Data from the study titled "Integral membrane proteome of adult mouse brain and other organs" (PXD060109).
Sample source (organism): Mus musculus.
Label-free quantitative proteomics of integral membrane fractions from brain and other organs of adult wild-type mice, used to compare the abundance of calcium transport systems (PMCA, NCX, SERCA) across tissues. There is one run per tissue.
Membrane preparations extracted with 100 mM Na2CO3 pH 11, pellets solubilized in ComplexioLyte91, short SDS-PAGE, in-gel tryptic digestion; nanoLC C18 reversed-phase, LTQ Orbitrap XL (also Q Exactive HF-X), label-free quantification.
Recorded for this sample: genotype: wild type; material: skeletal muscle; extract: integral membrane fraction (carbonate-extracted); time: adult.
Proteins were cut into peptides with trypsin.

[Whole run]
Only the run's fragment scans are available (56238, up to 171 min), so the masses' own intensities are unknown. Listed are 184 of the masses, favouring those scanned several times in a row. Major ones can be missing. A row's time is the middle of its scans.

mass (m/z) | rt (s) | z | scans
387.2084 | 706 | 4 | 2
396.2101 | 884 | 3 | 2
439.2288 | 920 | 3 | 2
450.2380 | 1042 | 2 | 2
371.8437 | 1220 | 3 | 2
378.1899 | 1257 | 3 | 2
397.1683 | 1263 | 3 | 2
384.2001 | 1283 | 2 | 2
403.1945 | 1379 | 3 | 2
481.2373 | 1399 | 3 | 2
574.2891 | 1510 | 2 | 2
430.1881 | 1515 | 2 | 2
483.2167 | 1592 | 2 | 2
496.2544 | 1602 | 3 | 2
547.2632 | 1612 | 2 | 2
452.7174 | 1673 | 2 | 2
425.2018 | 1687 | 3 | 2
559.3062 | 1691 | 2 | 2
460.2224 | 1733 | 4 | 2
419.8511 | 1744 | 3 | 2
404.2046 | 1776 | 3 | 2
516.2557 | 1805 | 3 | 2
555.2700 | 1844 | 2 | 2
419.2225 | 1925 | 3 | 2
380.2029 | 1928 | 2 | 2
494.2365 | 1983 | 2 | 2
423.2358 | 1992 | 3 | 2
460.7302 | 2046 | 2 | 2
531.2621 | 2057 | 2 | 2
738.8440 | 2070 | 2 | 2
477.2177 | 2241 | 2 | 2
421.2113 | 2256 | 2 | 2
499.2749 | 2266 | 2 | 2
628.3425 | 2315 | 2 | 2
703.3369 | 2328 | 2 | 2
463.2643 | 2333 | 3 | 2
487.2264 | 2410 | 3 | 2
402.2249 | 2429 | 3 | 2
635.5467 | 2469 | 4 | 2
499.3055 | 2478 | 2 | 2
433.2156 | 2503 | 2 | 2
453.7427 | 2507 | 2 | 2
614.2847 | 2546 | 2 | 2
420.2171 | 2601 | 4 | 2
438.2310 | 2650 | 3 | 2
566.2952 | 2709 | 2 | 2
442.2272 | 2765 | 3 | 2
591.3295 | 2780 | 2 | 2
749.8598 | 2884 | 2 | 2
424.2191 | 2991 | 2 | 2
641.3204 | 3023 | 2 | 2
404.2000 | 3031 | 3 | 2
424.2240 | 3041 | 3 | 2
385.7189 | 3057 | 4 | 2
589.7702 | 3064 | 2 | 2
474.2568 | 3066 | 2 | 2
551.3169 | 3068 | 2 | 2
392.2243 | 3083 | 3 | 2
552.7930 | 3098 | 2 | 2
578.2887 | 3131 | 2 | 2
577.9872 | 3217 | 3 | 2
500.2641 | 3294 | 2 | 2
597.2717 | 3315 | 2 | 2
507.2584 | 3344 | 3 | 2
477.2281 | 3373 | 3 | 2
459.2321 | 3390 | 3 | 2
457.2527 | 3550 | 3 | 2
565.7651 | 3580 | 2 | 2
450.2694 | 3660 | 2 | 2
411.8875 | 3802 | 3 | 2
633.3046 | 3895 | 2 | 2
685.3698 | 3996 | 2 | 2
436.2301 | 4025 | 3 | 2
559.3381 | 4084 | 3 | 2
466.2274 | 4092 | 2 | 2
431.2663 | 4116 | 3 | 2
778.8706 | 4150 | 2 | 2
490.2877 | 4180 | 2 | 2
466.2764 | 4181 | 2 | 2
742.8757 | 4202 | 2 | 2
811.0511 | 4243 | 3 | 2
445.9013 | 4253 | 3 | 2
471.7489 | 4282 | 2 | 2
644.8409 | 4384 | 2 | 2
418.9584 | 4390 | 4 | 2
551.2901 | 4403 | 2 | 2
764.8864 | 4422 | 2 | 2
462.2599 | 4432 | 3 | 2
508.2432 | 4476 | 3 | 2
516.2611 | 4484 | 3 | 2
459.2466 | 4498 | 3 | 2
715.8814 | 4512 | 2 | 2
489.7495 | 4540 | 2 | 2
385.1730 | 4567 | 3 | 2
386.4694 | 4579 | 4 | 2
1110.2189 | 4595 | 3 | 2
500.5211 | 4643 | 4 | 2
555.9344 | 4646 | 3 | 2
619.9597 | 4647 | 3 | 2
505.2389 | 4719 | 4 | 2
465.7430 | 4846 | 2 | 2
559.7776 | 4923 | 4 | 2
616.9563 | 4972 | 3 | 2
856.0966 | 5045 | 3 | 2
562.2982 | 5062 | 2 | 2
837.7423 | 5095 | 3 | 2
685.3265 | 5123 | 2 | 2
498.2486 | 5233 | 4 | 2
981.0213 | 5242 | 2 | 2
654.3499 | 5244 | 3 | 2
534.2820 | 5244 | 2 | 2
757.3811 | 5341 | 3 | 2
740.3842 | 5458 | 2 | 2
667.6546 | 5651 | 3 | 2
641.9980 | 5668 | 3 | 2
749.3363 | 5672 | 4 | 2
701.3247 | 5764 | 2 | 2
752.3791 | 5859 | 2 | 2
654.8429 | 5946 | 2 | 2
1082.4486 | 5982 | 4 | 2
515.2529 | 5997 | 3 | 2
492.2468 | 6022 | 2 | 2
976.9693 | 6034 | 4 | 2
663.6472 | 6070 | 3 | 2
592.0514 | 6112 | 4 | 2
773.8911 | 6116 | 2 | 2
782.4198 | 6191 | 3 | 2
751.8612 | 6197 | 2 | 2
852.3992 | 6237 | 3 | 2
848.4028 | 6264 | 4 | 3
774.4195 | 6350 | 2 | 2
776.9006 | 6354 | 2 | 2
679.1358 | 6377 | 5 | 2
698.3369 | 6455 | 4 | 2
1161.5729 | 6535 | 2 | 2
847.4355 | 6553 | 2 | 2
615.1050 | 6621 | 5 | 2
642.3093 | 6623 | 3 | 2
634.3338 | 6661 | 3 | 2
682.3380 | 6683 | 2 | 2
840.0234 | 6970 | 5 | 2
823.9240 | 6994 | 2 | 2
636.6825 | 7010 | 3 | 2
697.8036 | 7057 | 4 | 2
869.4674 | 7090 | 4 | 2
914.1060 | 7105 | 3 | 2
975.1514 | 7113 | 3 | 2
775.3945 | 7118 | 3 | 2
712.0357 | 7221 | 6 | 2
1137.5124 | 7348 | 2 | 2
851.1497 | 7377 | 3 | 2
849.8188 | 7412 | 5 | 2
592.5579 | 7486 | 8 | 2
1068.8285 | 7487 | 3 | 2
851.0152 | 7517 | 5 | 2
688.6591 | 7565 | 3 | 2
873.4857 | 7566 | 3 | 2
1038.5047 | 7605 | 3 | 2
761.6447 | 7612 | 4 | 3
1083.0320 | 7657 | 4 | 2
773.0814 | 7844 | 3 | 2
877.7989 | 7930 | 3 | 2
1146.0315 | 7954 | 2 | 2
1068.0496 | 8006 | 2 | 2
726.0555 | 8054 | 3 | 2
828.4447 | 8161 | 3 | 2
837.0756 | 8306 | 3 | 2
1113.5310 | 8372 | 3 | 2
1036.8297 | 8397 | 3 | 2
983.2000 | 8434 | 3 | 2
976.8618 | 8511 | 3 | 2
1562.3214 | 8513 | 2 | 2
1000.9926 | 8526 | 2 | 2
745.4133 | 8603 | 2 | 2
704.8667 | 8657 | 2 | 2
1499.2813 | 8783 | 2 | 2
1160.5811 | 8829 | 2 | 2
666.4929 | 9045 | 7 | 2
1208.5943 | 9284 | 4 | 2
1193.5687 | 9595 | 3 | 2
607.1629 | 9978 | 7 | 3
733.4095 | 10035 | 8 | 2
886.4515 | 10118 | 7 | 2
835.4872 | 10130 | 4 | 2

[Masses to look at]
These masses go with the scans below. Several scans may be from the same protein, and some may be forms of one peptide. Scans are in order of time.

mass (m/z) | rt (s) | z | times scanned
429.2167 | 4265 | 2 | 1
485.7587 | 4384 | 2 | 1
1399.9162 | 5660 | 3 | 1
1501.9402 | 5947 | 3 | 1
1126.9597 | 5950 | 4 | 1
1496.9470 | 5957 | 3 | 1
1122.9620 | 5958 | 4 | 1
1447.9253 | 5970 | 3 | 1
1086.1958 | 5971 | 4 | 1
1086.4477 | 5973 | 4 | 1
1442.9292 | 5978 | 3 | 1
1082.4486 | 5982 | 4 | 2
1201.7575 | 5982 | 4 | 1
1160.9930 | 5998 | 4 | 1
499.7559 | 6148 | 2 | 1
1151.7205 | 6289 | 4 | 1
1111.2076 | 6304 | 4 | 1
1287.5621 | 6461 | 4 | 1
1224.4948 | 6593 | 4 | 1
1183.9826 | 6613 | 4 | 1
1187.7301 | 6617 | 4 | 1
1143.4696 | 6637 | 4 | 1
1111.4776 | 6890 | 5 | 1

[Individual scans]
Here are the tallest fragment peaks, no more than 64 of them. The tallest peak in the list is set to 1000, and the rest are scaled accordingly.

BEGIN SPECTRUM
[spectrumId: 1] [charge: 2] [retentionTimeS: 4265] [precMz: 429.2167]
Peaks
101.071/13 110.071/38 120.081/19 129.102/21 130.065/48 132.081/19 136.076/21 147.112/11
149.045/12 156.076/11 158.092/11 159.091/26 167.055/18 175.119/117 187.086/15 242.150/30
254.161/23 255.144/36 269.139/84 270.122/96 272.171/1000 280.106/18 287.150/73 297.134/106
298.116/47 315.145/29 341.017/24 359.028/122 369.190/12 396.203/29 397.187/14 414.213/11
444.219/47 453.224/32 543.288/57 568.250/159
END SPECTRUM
Call: QWVGDPR (0.95)
Annotation:
ion	m/z
y2	272.17
b5-H2O	568.25
y1	175.12
b2-H2O	297.13
a2	287.15
y5	543.29
b2-NH3	298.12
y4	444.22
y2-NH3	255.14
b4-H2O	453.22
b2	315.15
b3-H2O	396.20
imm W	159.09
y2-H2O	254.16
b3-NH3	397.19
a1	101.07
y3-H2O	369.19
y1-NH3	158.09
b3	414.21

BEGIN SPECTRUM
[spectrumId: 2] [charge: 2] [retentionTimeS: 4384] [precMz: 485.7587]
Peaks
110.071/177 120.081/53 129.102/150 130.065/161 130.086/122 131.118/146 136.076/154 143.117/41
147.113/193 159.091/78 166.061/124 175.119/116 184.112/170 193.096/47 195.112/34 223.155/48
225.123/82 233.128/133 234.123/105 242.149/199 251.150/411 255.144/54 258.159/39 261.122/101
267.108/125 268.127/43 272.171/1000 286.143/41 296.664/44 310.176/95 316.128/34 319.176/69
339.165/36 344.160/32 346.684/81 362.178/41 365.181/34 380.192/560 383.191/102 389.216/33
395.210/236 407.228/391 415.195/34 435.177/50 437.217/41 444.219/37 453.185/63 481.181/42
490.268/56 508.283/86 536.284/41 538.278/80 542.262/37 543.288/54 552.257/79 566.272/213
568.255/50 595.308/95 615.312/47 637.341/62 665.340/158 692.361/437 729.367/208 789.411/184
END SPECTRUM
Compared with scan 1, this peptide measures about 113.08 Da heavier. The peaks in common include that scan's y1, y2, y4 and y5.
Call: IQWVGDPR (0.99)
Annotation:
ion	m/z
y2	272.17
y6	729.37
b2	242.15
y1	175.12
b2-NH3	225.12
imm W	159.09
y5	543.29
y2-NH3	255.14
y4	444.22
Probable co-eluting peptide: IHEWVPPSTPYK, charge 3, m/z 485.25; its peaks: y1 147.11, b2 251.15, y2 310.18, b3 380.19, y3 407.23, b4 566.27, y5 595.31, b5 665.34, y6 692.36, y7 789.41

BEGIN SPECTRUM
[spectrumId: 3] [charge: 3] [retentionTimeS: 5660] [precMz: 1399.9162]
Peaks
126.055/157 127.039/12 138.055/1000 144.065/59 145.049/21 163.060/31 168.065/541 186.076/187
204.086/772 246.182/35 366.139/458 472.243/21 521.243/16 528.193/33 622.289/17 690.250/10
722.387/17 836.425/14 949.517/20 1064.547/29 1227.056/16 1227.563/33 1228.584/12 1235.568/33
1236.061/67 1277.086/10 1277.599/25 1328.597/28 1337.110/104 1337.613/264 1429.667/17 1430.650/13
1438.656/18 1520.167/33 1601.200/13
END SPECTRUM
Call: DGSIVIHNLDYSDNGTFTC[Carbamidomethyl]DVK plus an N-glycan near 1728 Da; its composition is open (0.90)
Annotation:
ion	m/z
HexNAc fragment oxonium	138.06
HexNAc oxonium	204.09
HexNAc-2H2O oxonium	168.07
HexHexNAc oxonium	366.14
Y1^2 M+1	1337.61
HexNAc-H2O oxonium	186.08
Y1^2	1337.11
Y0^2 M+1	1236.06
HexNAc fragment oxonium	144.07
y2	246.18
Hex2HexNAc oxonium	528.19
Y0^2	1235.57
b10	1064.55
b5	472.24
b9	949.52
Y2^2	1438.66
y5	622.29
b13	1429.67
b7	722.39
y4	521.24
b8	836.43

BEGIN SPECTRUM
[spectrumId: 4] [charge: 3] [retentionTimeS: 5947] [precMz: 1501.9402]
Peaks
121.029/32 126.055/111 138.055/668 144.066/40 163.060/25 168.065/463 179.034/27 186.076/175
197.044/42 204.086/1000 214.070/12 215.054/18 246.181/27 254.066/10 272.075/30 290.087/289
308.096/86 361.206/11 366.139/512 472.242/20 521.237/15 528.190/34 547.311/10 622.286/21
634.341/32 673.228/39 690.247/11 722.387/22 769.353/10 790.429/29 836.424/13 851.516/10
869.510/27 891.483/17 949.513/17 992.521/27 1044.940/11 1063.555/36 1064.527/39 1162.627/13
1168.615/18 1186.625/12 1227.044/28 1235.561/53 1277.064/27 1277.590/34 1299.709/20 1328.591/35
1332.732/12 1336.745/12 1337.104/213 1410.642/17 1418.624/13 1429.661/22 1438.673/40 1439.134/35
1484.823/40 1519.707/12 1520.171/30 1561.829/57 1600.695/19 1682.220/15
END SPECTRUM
Call: DGSIVIHNLDYSDN[Glycan:HexNAc3Hex5NeuGc2]GTFTC[Carbamidomethyl]DVK (0.90)
Annotation:
ion	m/z
HexNAc oxonium	204.09
HexNAc fragment oxonium	138.06
HexHexNAc oxonium	366.14
HexNAc-2H2O oxonium	168.07
NeuGc-H2O oxonium	290.09
Y1^2	1337.10
HexNAc-H2O oxonium	186.08
NeuGc oxonium	308.10
Y0^2	1235.56
HexNAc fragment oxonium	144.07
b10	1064.53
Hex2HexNAc oxonium	528.19
y2	246.18
b7	722.39
b13	1429.66
y5	622.29
b5	472.24
b15	1600.70
b9	949.51
y4	521.24
b8	836.42
y3	361.21
y6	769.35

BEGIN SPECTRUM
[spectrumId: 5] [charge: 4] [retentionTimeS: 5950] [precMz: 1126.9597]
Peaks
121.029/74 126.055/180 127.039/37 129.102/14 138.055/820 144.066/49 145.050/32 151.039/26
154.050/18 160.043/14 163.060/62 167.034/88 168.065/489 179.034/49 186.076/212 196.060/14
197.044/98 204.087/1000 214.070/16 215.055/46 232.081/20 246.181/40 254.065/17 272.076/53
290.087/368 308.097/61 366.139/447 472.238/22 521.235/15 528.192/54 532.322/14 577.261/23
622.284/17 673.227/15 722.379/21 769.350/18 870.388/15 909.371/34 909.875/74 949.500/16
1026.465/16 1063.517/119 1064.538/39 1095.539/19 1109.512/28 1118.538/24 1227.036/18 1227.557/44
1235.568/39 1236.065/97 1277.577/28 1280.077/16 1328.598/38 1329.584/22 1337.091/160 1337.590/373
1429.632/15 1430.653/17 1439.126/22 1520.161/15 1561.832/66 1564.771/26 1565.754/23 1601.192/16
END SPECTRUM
Call: DGSIVIHNLDYSDN[Glycan:HexNAc3Hex5NeuGc2]GTFTC[Carbamidomethyl]DVK picked at isotope +1 (0.90)
Annotation:
ion	m/z
HexNAc oxonium	204.09
HexNAc fragment oxonium	138.06
HexNAc-2H2O oxonium	168.07
HexHexNAc oxonium	366.14
Y1^2 M+1	1337.59
NeuGc-H2O oxonium	290.09
HexNAc-H2O oxonium	186.08
Y1^2	1337.09
Y0^2 M+1	1236.07
NeuGc oxonium	308.10
Hex2HexNAc oxonium	528.19
HexNAc fragment oxonium	144.07
y2	246.18
Y0^2	1235.57
b10	1064.54
b5	472.24
b7	722.38
y6	769.35
y5	622.28
b9	949.50
y7	870.39
b13	1429.63
y4	521.24
y1-H2O	129.10

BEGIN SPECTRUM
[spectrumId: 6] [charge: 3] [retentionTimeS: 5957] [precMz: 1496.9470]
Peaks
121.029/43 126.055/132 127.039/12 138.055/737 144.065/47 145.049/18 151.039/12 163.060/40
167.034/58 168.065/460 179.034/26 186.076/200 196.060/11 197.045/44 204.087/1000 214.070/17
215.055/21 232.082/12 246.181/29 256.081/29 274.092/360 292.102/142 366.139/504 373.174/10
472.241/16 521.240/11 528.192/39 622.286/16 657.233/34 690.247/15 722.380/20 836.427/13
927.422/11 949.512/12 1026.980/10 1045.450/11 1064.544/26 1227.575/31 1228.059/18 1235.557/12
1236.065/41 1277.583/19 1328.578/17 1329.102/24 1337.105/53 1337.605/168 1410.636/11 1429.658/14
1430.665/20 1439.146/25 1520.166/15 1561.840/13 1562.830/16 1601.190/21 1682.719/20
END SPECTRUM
Call: DGSIVIHNLDYSDNGTFTC[Carbamidomethyl]DVK, glycosylated (about 2019 Da of glycan, composition uncertain) (0.90)
Annotation:
ion	m/z
HexNAc oxonium	204.09
HexNAc fragment oxonium	138.06
HexHexNAc oxonium	366.14
HexNAc-2H2O oxonium	168.07
NeuAc-H2O oxonium	274.09
HexNAc-H2O oxonium	186.08
NeuAc oxonium	292.10
Y1^2	1337.11
HexNAc fragment oxonium	144.07
Hex2HexNAc oxonium	528.19
HexHexNAcNeuAc oxonium	657.23
y2	246.18
b10	1064.54
b7	722.38
b13 M+1	1430.67
y5	622.29
b5	472.24
b13	1429.66
b8	836.43
b9	949.51
Y0^2	1235.56
y4	521.24
y8	927.42
b4	373.17

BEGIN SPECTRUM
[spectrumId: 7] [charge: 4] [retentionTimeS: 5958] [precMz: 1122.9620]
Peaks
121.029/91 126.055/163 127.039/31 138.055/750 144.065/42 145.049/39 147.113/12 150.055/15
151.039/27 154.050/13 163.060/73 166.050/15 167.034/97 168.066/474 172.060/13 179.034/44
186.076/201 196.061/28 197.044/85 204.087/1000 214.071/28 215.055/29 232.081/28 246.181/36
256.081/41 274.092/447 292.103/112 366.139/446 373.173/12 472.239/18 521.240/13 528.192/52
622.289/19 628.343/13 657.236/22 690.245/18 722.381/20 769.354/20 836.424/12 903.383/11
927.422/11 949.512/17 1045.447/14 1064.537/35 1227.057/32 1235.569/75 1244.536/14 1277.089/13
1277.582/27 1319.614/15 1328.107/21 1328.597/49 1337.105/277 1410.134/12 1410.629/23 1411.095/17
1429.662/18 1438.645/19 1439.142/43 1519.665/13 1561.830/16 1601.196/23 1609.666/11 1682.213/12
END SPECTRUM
Call: DGSIVIHNLDYSDN[Glycan:HexNAc3Hex6Fuc1NeuAc1]GTFTC[Carbamidomethyl]DVK (0.90)
Annotation:
ion	m/z
HexNAc oxonium	204.09
HexNAc fragment oxonium	138.06
HexNAc-2H2O oxonium	168.07
NeuAc-H2O oxonium	274.09
HexHexNAc oxonium	366.14
Y1^2	1337.11
HexNAc-H2O oxonium	186.08
NeuAc oxonium	292.10
Y0^2	1235.57
Hex2HexNAc oxonium	528.19
Y2^2 M+1	1439.14
HexNAc fragment oxonium	144.07
y2	246.18
b10	1064.54
Y1+Fuc^2 M+1	1410.63
HexHexNAcNeuAc oxonium	657.24
b7	722.38
y6	769.35
y5	622.29
Y2^2	1438.65
b13	1429.66
b5	472.24
b9	949.51
y4	521.24
Y3^2	1519.67
b8	836.42
b4	373.17
Y1+Fuc^2	1410.13
y1	147.11
y8	927.42

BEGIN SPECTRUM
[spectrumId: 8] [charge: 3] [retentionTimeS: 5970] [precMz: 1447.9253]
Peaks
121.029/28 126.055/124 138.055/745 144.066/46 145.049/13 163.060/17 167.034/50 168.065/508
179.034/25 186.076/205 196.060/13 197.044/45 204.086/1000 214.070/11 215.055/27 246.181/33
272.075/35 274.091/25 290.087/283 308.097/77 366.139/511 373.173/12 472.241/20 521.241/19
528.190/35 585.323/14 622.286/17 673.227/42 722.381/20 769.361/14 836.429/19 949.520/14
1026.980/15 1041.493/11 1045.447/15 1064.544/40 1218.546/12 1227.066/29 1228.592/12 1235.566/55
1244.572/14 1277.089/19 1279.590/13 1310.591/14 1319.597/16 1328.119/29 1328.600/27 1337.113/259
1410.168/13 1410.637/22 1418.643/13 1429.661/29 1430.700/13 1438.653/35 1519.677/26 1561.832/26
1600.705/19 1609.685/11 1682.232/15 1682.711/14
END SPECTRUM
Call: DGSIVIHNLDYSDN[Glycan:HexNAc3Hex4NeuGc2]GTFTC[Carbamidomethyl]DVK (0.90)
Annotation:
ion	m/z
HexNAc oxonium	204.09
HexNAc fragment oxonium	138.06
HexHexNAc oxonium	366.14
HexNAc-2H2O oxonium	168.07
NeuGc-H2O oxonium	290.09
Y1^2	1337.11
HexNAc-H2O oxonium	186.08
NeuGc oxonium	308.10
Y0^2	1235.57
HexNAc fragment oxonium	144.07
b10	1064.54
Hex2HexNAc oxonium	528.19
Y2^2	1438.65
y2	246.18
b13	1429.66
Y3^2	1519.68
b5	472.24
b7	722.38
b8	836.43
b15	1600.71
y4	521.24
y5	622.29
b9	949.52
y6	769.36
b6	585.32
b4	373.17

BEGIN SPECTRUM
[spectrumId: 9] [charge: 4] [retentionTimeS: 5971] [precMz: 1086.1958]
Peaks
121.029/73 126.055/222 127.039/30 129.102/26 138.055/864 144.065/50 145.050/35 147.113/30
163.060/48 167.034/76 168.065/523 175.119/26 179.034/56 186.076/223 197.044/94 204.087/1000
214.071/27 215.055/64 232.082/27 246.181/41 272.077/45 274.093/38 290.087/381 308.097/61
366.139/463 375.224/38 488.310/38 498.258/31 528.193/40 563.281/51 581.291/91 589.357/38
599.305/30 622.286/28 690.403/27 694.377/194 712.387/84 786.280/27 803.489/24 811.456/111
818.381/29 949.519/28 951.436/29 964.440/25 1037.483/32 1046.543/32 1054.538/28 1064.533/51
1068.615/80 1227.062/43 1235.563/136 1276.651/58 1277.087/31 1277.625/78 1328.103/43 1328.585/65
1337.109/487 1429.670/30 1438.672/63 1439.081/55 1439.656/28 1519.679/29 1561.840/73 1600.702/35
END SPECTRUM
Call: DGSIVIHNLDYSDN[Glycan:HexNAc3Hex4NeuGc2]GTFTC[Carbamidomethyl]DVK (0.90)
Annotation:
ion	m/z
HexNAc oxonium	204.09
HexNAc fragment oxonium	138.06
HexNAc-2H2O oxonium	168.07
Y1^2	1337.11
HexHexNAc oxonium	366.14
NeuGc-H2O oxonium	290.09
HexNAc-H2O oxonium	186.08
Y0^2	1235.56
NeuGc oxonium	308.10
b10	1064.53
HexNAc fragment oxonium	144.07
y2	246.18
Hex2HexNAc oxonium	528.19
b15	1600.70
b10-H2O	1046.54
b13	1429.67
y1	147.11
Y3^2	1519.68
b9	949.52
y5	622.29
y1-H2O	129.10

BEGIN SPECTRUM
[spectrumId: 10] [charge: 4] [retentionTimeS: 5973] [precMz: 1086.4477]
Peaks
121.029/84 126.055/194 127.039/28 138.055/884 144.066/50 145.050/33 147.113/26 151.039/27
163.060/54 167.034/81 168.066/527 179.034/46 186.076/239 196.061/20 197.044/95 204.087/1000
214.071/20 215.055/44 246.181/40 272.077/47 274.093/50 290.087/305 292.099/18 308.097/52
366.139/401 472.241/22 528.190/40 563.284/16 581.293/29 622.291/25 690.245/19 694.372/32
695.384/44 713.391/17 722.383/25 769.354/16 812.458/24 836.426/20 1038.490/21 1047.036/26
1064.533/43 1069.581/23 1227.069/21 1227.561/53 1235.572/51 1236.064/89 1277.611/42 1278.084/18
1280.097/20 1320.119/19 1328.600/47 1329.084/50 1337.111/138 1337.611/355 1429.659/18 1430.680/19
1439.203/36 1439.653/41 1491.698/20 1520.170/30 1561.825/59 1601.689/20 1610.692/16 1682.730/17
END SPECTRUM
Call: DGSIVIHNLDYSDNGTFTC[Carbamidomethyl]DVK, glycosylated (about 1873 Da of glycan, composition uncertain) (0.90)
Annotation:
ion	m/z
HexNAc oxonium	204.09
HexNAc fragment oxonium	138.06
HexNAc-2H2O oxonium	168.07
HexHexNAc oxonium	366.14
Y1^2 M+1	1337.61
HexNAc-H2O oxonium	186.08
Y1^2	1337.11
Y0^2 M+1	1236.06
Y0^2	1235.57
NeuAc-H2O oxonium	274.09
HexNAc fragment oxonium	144.07
b10	1064.53
Hex2HexNAc oxonium	528.19
y2	246.18
y1	147.11
y5	622.29
b7	722.38
b5	472.24
b8	836.43
NeuAc oxonium	292.10
b13	1429.66
y6	769.35

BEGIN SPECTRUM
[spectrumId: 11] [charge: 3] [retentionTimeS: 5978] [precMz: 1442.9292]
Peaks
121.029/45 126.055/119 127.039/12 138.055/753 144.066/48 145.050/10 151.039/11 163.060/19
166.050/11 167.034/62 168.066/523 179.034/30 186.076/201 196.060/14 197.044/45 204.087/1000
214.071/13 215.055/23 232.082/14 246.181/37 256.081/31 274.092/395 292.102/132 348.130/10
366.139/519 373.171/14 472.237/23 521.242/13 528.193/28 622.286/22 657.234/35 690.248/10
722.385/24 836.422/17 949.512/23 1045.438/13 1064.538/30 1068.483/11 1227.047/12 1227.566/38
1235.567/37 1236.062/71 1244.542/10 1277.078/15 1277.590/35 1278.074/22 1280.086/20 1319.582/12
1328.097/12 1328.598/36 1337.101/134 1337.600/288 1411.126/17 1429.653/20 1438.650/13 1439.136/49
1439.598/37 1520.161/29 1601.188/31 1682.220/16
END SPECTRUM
Call: DGSIVIHNLDYSDNGTFTC[Carbamidomethyl]DVK with an N-glycan of about 1857 Da, composition not settled (0.90)
Annotation:
ion	m/z
HexNAc oxonium	204.09
HexNAc fragment oxonium	138.06
HexNAc-2H2O oxonium	168.07
HexHexNAc oxonium	366.14
NeuAc-H2O oxonium	274.09
Y1^2 M+1	1337.60
HexNAc-H2O oxonium	186.08
Y1^2	1337.10
NeuAc oxonium	292.10
Y0^2 M+1	1236.06
HexNAc fragment oxonium	144.07
Y0^2	1235.57
y2	246.18
HexHexNAcNeuAc oxonium	657.23
b10	1064.54
Hex2HexNAc oxonium	528.19
b7	722.39
b5	472.24
b9	949.51
y5	622.29
b13	1429.65
b8	836.42
b4	373.17
Y2^2	1438.65
y4	521.24

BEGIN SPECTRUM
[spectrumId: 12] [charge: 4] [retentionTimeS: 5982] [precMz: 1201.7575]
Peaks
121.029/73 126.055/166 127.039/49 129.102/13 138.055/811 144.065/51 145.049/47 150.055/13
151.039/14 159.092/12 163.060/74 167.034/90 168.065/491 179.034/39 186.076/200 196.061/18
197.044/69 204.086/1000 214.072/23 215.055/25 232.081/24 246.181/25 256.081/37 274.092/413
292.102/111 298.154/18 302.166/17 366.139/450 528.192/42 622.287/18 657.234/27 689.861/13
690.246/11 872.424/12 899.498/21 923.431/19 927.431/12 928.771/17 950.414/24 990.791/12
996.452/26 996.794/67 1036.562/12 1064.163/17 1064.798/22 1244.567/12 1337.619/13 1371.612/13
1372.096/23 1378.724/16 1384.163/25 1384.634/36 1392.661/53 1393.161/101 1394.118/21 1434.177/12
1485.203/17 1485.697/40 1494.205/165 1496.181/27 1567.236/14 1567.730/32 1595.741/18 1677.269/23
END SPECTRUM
Call: WKDGSIVIHNLDYSDN[Glycan:HexNAc3Hex6Fuc1NeuAc1]GTFTC[Carbamidomethyl]DVK picked at isotope +1 (0.90)
Annotation:
ion	m/z
HexNAc oxonium	204.09
HexNAc fragment oxonium	138.06
HexNAc-2H2O oxonium	168.07
HexHexNAc oxonium	366.14
NeuAc-H2O oxonium	274.09
HexNAc-H2O oxonium	186.08
Y1^2	1494.21
NeuAc oxonium	292.10
Y0^2 M+1	1393.16
Y1^3 M+1	996.79
Y0^2	1392.66
HexNAc fragment oxonium	144.07
Hex2HexNAc oxonium	528.19
Y1+Fuc^2 M+1	1567.73
HexHexNAcNeuAc oxonium	657.23
Y1^3	996.45
y2	246.18
b8	899.50
Y2^2	1595.74
b2-NH3	298.15
y5	622.29
Y2^3	1064.16
Y0^3	928.77
b12	1378.72
Y1+Fuc^2	1567.24
y1-H2O	129.10
b12^2	689.86
b9	1036.56
imm W	159.09
b15^2	872.42
y8	927.43

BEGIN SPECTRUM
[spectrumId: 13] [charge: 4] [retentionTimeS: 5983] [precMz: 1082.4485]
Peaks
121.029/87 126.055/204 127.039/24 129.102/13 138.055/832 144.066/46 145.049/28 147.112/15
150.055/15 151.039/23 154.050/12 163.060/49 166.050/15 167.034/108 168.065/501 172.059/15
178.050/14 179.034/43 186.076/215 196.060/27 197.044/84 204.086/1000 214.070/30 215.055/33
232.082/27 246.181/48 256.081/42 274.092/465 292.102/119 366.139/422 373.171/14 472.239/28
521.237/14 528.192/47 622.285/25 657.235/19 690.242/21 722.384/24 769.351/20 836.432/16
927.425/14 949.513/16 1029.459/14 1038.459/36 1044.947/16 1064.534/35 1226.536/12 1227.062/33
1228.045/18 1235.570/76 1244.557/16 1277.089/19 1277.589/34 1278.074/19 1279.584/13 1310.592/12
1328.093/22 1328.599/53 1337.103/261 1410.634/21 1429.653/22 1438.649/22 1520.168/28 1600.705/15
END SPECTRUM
Call: DGSIVIHNLDYSDN[Glycan:HexNAc3Hex5Fuc1NeuAc1]GTFTC[Carbamidomethyl]DVK (0.90)
Annotation:
ion	m/z
HexNAc oxonium	204.09
HexNAc fragment oxonium	138.06
HexNAc-2H2O oxonium	168.07
NeuAc-H2O oxonium	274.09
HexHexNAc oxonium	366.14
Y1^2	1337.10
HexNAc-H2O oxonium	186.08
NeuAc oxonium	292.10
Y0^2	1235.57
y2	246.18
Hex2HexNAc oxonium	528.19
HexNAc fragment oxonium	144.07
b10	1064.53
b5	472.24
y5	622.29
b7	722.38
Y2^2	1438.65
b13	1429.65
y6	769.35
HexHexNAcNeuAc oxonium	657.24
b8	836.43
b9	949.51
b15	1600.71
y1	147.11
b4	373.17
y4	521.24
y8	927.43
y1-H2O	129.10

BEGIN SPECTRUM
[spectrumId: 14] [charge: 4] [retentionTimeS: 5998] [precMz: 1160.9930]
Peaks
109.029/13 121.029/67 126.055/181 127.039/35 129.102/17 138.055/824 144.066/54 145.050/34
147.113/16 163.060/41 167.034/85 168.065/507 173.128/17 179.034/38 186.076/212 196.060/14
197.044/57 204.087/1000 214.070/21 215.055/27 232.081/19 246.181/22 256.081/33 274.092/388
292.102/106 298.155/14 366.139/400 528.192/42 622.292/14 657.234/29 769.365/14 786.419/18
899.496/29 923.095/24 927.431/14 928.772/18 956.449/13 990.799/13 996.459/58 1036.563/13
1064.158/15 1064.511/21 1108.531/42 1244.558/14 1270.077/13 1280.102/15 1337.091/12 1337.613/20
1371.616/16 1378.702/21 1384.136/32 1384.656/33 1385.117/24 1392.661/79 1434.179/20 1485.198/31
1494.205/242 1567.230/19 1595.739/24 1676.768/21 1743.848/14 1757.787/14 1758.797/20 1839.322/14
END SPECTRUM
Call: WKDGSIVIHNLDYSDN[Glycan:HexNAc3Hex5Fuc1NeuAc1]GTFTC[Carbamidomethyl]DVK (0.90)
Annotation:
ion	m/z
HexNAc oxonium	204.09
HexNAc fragment oxonium	138.06
HexNAc-2H2O oxonium	168.07
HexHexNAc oxonium	366.14
NeuAc-H2O oxonium	274.09
Y1^2	1494.21
HexNAc-H2O oxonium	186.08
NeuAc oxonium	292.10
Y0^2	1392.66
Y1^3	996.46
HexNAc fragment oxonium	144.07
Hex2HexNAc oxonium	528.19
HexHexNAcNeuAc oxonium	657.23
b8	899.50
Y2^2	1595.74
y2	246.18
b12	1378.70
Y3^2	1676.77
Y1+Fuc^2	1567.23
b7	786.42
Y0^3	928.77
y1-H2O	129.10
y1	147.11
Y2^3	1064.16
y8	927.43
y5	622.29
Y4^2	1757.79
b2-NH3	298.16
y6	769.37
b15	1743.85
b22^2	1270.08
b9	1036.56

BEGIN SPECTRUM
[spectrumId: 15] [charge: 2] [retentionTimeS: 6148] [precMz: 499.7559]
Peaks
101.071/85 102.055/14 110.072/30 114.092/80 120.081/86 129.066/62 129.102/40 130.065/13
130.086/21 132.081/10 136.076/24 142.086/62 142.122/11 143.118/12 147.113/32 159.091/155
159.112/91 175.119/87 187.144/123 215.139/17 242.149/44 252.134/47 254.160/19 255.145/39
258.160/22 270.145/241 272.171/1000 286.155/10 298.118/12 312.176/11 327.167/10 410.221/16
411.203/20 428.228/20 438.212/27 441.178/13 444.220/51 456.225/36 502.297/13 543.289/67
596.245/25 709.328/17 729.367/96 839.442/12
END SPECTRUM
Against scan 2, the neutral mass is about 27.99 Da heavier. The peaks in common include that scan's y1, y2, y4, y5 and y6. Moved by the same mass: that scan's b2 to 270.15.
Call: [Formyl]-IQWVGDPR (0.85)
Annotation:
ion	m/z
y2	272.17
b2	270.15
imm W	159.09
y6	729.37
y1	175.12
imm Q	101.07
a1	114.09
y5	543.29
b1	142.09
y4	444.22
b2-H2O	252.13
a2	242.15
y2-NH3	255.15
b3	456.23
b3-H2O	438.21
int WV-CO	258.16
a3	428.23
y2-H2O	254.16
b6-H2O	709.33
int WV	286.16

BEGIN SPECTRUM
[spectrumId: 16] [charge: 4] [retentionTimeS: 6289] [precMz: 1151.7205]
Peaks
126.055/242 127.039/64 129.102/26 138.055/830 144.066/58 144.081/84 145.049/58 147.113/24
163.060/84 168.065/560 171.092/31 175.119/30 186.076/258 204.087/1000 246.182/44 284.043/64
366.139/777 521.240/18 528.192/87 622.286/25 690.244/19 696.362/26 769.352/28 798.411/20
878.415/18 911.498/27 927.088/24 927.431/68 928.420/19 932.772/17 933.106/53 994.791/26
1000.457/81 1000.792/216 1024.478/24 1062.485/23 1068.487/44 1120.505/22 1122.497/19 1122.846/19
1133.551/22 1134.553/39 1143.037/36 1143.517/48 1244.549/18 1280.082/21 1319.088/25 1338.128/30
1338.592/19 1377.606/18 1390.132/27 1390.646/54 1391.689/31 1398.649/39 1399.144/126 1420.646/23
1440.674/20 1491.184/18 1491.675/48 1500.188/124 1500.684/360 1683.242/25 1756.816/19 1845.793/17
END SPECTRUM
Call: unidentified

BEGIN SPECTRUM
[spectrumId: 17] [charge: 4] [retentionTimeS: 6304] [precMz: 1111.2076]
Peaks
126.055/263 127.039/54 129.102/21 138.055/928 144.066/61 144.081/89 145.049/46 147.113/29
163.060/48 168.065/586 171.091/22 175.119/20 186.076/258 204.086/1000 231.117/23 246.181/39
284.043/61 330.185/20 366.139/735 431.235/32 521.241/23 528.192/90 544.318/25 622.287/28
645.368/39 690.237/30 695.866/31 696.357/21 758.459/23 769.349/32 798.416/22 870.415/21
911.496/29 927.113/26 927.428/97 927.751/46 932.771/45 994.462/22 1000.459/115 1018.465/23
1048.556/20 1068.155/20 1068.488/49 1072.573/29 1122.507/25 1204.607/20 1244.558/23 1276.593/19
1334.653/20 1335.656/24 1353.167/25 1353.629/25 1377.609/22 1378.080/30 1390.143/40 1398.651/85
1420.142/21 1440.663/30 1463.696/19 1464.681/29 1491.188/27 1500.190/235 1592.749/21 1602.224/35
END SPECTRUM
Call: unidentified

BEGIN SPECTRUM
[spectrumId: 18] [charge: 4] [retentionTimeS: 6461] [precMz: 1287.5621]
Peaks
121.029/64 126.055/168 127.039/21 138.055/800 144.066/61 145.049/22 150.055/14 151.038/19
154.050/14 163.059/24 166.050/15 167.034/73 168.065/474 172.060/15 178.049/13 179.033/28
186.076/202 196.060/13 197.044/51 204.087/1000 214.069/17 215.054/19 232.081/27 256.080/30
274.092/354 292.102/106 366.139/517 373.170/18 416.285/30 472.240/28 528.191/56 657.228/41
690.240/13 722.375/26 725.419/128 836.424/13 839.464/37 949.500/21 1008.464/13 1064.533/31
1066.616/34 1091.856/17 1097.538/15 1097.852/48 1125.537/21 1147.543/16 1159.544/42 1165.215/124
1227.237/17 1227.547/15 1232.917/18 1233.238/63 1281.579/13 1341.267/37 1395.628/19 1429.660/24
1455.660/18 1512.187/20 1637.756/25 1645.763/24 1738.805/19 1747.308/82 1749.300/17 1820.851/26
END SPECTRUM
Call: DGSIVIHNLDYSDNGTFTC[Carbamidomethyl]DVKNPPDIVGK carrying about 1857 Da of N-glycan of unsettled composition (0.90)
Annotation:
ion	m/z
HexNAc oxonium	204.09
HexNAc fragment oxonium	138.06
HexHexNAc oxonium	366.14
HexNAc-2H2O oxonium	168.07
NeuAc-H2O oxonium	274.09
HexNAc-H2O oxonium	186.08
y7	725.42
Y1^3	1165.22
NeuAc oxonium	292.10
Y1^2	1747.31
HexNAc fragment oxonium	144.07
Hex2HexNAc oxonium	528.19
HexHexNAcNeuAc oxonium	657.23
y8	839.46
y10	1066.62
b10	1064.53
y4	416.29
b5	472.24
b7	722.38
b13	1429.66
Y0^2	1645.76
b9	949.50
Y2^3	1232.92
b4	373.17
Y0^3	1097.54
b8	836.42
Y2+Fuc^3	1281.58

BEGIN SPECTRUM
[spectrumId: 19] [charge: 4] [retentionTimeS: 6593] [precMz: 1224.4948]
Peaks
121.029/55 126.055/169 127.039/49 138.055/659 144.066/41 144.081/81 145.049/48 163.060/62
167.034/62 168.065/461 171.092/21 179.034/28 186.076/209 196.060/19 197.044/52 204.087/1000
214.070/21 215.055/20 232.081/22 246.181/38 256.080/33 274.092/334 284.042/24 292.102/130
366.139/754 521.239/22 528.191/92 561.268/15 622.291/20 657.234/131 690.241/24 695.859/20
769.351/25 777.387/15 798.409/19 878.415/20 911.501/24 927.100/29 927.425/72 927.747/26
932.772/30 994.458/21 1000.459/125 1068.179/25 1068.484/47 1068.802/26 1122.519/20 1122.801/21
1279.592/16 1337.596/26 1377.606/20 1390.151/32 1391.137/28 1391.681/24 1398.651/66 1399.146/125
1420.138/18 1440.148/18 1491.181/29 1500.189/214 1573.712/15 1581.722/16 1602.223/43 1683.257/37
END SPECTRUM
Call: no reliable match

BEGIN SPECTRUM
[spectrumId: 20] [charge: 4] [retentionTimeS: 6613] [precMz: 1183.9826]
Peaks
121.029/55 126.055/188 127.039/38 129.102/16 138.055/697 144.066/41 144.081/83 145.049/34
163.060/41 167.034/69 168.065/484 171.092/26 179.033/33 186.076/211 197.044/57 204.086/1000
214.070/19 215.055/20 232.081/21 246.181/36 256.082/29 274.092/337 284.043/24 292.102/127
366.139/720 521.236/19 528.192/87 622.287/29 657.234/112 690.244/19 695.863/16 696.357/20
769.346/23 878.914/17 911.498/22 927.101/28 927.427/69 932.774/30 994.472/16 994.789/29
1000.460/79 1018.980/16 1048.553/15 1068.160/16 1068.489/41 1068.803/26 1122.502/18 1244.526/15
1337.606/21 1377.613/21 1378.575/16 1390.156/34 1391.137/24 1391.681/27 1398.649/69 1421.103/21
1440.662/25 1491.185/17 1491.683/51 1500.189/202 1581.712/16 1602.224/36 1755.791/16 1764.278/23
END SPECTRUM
Call: no peptide assigned

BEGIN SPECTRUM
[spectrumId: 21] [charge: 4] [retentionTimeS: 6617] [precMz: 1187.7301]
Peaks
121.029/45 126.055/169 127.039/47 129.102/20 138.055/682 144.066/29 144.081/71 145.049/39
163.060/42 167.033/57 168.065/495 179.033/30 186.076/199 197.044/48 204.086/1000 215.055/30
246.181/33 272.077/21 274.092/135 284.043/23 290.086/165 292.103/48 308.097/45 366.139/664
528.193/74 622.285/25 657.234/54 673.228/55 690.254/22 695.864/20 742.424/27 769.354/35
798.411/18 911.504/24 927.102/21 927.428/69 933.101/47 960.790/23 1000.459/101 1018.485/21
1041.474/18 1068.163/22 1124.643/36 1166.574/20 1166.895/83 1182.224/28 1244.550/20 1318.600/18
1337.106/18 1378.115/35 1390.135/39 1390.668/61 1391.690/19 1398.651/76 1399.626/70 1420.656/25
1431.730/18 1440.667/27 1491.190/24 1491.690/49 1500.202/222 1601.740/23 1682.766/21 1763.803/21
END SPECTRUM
Call: unidentified

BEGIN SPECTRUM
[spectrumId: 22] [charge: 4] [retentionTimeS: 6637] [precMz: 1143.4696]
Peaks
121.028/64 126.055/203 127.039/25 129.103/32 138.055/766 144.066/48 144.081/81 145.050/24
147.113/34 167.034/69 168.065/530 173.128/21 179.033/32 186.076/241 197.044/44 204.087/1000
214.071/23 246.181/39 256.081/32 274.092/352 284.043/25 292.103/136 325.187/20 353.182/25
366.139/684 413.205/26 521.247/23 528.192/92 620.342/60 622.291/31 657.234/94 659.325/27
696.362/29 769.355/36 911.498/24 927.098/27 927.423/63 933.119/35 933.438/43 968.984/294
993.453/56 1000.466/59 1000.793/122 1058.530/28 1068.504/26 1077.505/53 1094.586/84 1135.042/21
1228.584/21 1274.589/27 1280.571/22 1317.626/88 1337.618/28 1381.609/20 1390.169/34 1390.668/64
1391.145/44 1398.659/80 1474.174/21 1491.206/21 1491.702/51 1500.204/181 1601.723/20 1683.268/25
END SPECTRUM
Call: unidentified

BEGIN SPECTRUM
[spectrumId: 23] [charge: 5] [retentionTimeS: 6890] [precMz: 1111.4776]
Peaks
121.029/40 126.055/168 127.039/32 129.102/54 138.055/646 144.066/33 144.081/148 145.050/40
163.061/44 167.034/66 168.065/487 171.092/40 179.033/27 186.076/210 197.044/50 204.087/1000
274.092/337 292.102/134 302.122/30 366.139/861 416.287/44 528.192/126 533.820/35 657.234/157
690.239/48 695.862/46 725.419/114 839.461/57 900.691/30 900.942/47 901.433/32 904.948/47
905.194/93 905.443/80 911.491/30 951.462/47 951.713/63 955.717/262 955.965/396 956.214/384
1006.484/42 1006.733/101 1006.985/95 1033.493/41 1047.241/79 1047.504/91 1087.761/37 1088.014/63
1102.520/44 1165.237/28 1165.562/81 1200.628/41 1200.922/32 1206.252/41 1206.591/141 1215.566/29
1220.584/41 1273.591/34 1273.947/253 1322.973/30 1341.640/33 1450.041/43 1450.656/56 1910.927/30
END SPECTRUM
Call: no reliable match

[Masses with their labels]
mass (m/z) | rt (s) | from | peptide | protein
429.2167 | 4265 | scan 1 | QWVGDPR | Mpz
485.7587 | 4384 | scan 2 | IQWVGDPR | Mpz
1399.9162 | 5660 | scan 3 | DGSIVIHNLDYSDNGTFTC[Carbamidomethyl]DVK plus an N-glycan near 1728 Da; its composition is open | Mpz
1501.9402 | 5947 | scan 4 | DGSIVIHNLDYSDN[Glycan:HexNAc3Hex5NeuGc2]GTFTC[Carbamidomethyl]DVK | Mpz
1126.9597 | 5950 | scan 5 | DGSIVIHNLDYSDN[Glycan:HexNAc3Hex5NeuGc2]GTFTC[Carbamidomethyl]DVK picked at isotope +1 | Mpz
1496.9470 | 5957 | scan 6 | DGSIVIHNLDYSDNGTFTC[Carbamidomethyl]DVK carrying about 2019 Da of N-glycan of unsettled composition | Mpz
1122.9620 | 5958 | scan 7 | DGSIVIHNLDYSDN[Glycan:HexNAc3Hex6Fuc1NeuAc1]GTFTC[Carbamidomethyl]DVK | Mpz
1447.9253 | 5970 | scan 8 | DGSIVIHNLDYSDN[Glycan:HexNAc3Hex4NeuGc2]GTFTC[Carbamidomethyl]DVK | Mpz
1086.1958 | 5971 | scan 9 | DGSIVIHNLDYSDN[Glycan:HexNAc3Hex4NeuGc2]GTFTC[Carbamidomethyl]DVK | Mpz
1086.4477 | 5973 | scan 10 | DGSIVIHNLDYSDNGTFTC[Carbamidomethyl]DVK carrying about 1873 Da of N-glycan of unsettled composition | Mpz
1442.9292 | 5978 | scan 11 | DGSIVIHNLDYSDNGTFTC[Carbamidomethyl]DVK, glycosylated (about 1857 Da of glycan, composition uncertain) | Mpz
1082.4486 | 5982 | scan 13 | DGSIVIHNLDYSDN[Glycan:HexNAc3Hex5Fuc1NeuAc1]GTFTC[Carbamidomethyl]DVK | Mpz
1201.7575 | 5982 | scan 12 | WKDGSIVIHNLDYSDN[Glycan:HexNAc3Hex6Fuc1NeuAc1]GTFTC[Carbamidomethyl]DVK picked at isotope +1 | Mpz
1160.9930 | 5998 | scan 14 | WKDGSIVIHNLDYSDN[Glycan:HexNAc3Hex5Fuc1NeuAc1]GTFTC[Carbamidomethyl]DVK | Mpz
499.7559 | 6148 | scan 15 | [Formyl]-IQWVGDPR | Mpz
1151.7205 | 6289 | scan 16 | unlabelled | -
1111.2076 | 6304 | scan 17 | unlabelled | -
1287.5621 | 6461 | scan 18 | DGSIVIHNLDYSDNGTFTC[Carbamidomethyl]DVKNPPDIVGK, glycosylated (about 1857 Da of glycan, composition uncertain) | Mpz
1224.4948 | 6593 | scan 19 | unlabelled | -
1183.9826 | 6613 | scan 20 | unlabelled | -
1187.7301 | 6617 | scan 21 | unlabelled | -
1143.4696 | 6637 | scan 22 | unlabelled | -
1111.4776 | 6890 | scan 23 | unlabelled | -

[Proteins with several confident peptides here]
- Scans 1, 2, 3, 4, 5, 6, 7, 8, 9, 10, 11, 12, 13, 14, 15 and 18: 5 peptides of Myelin protein P0 (Mpz, P27573). These scans cover residues 99-138 of its 248 residues.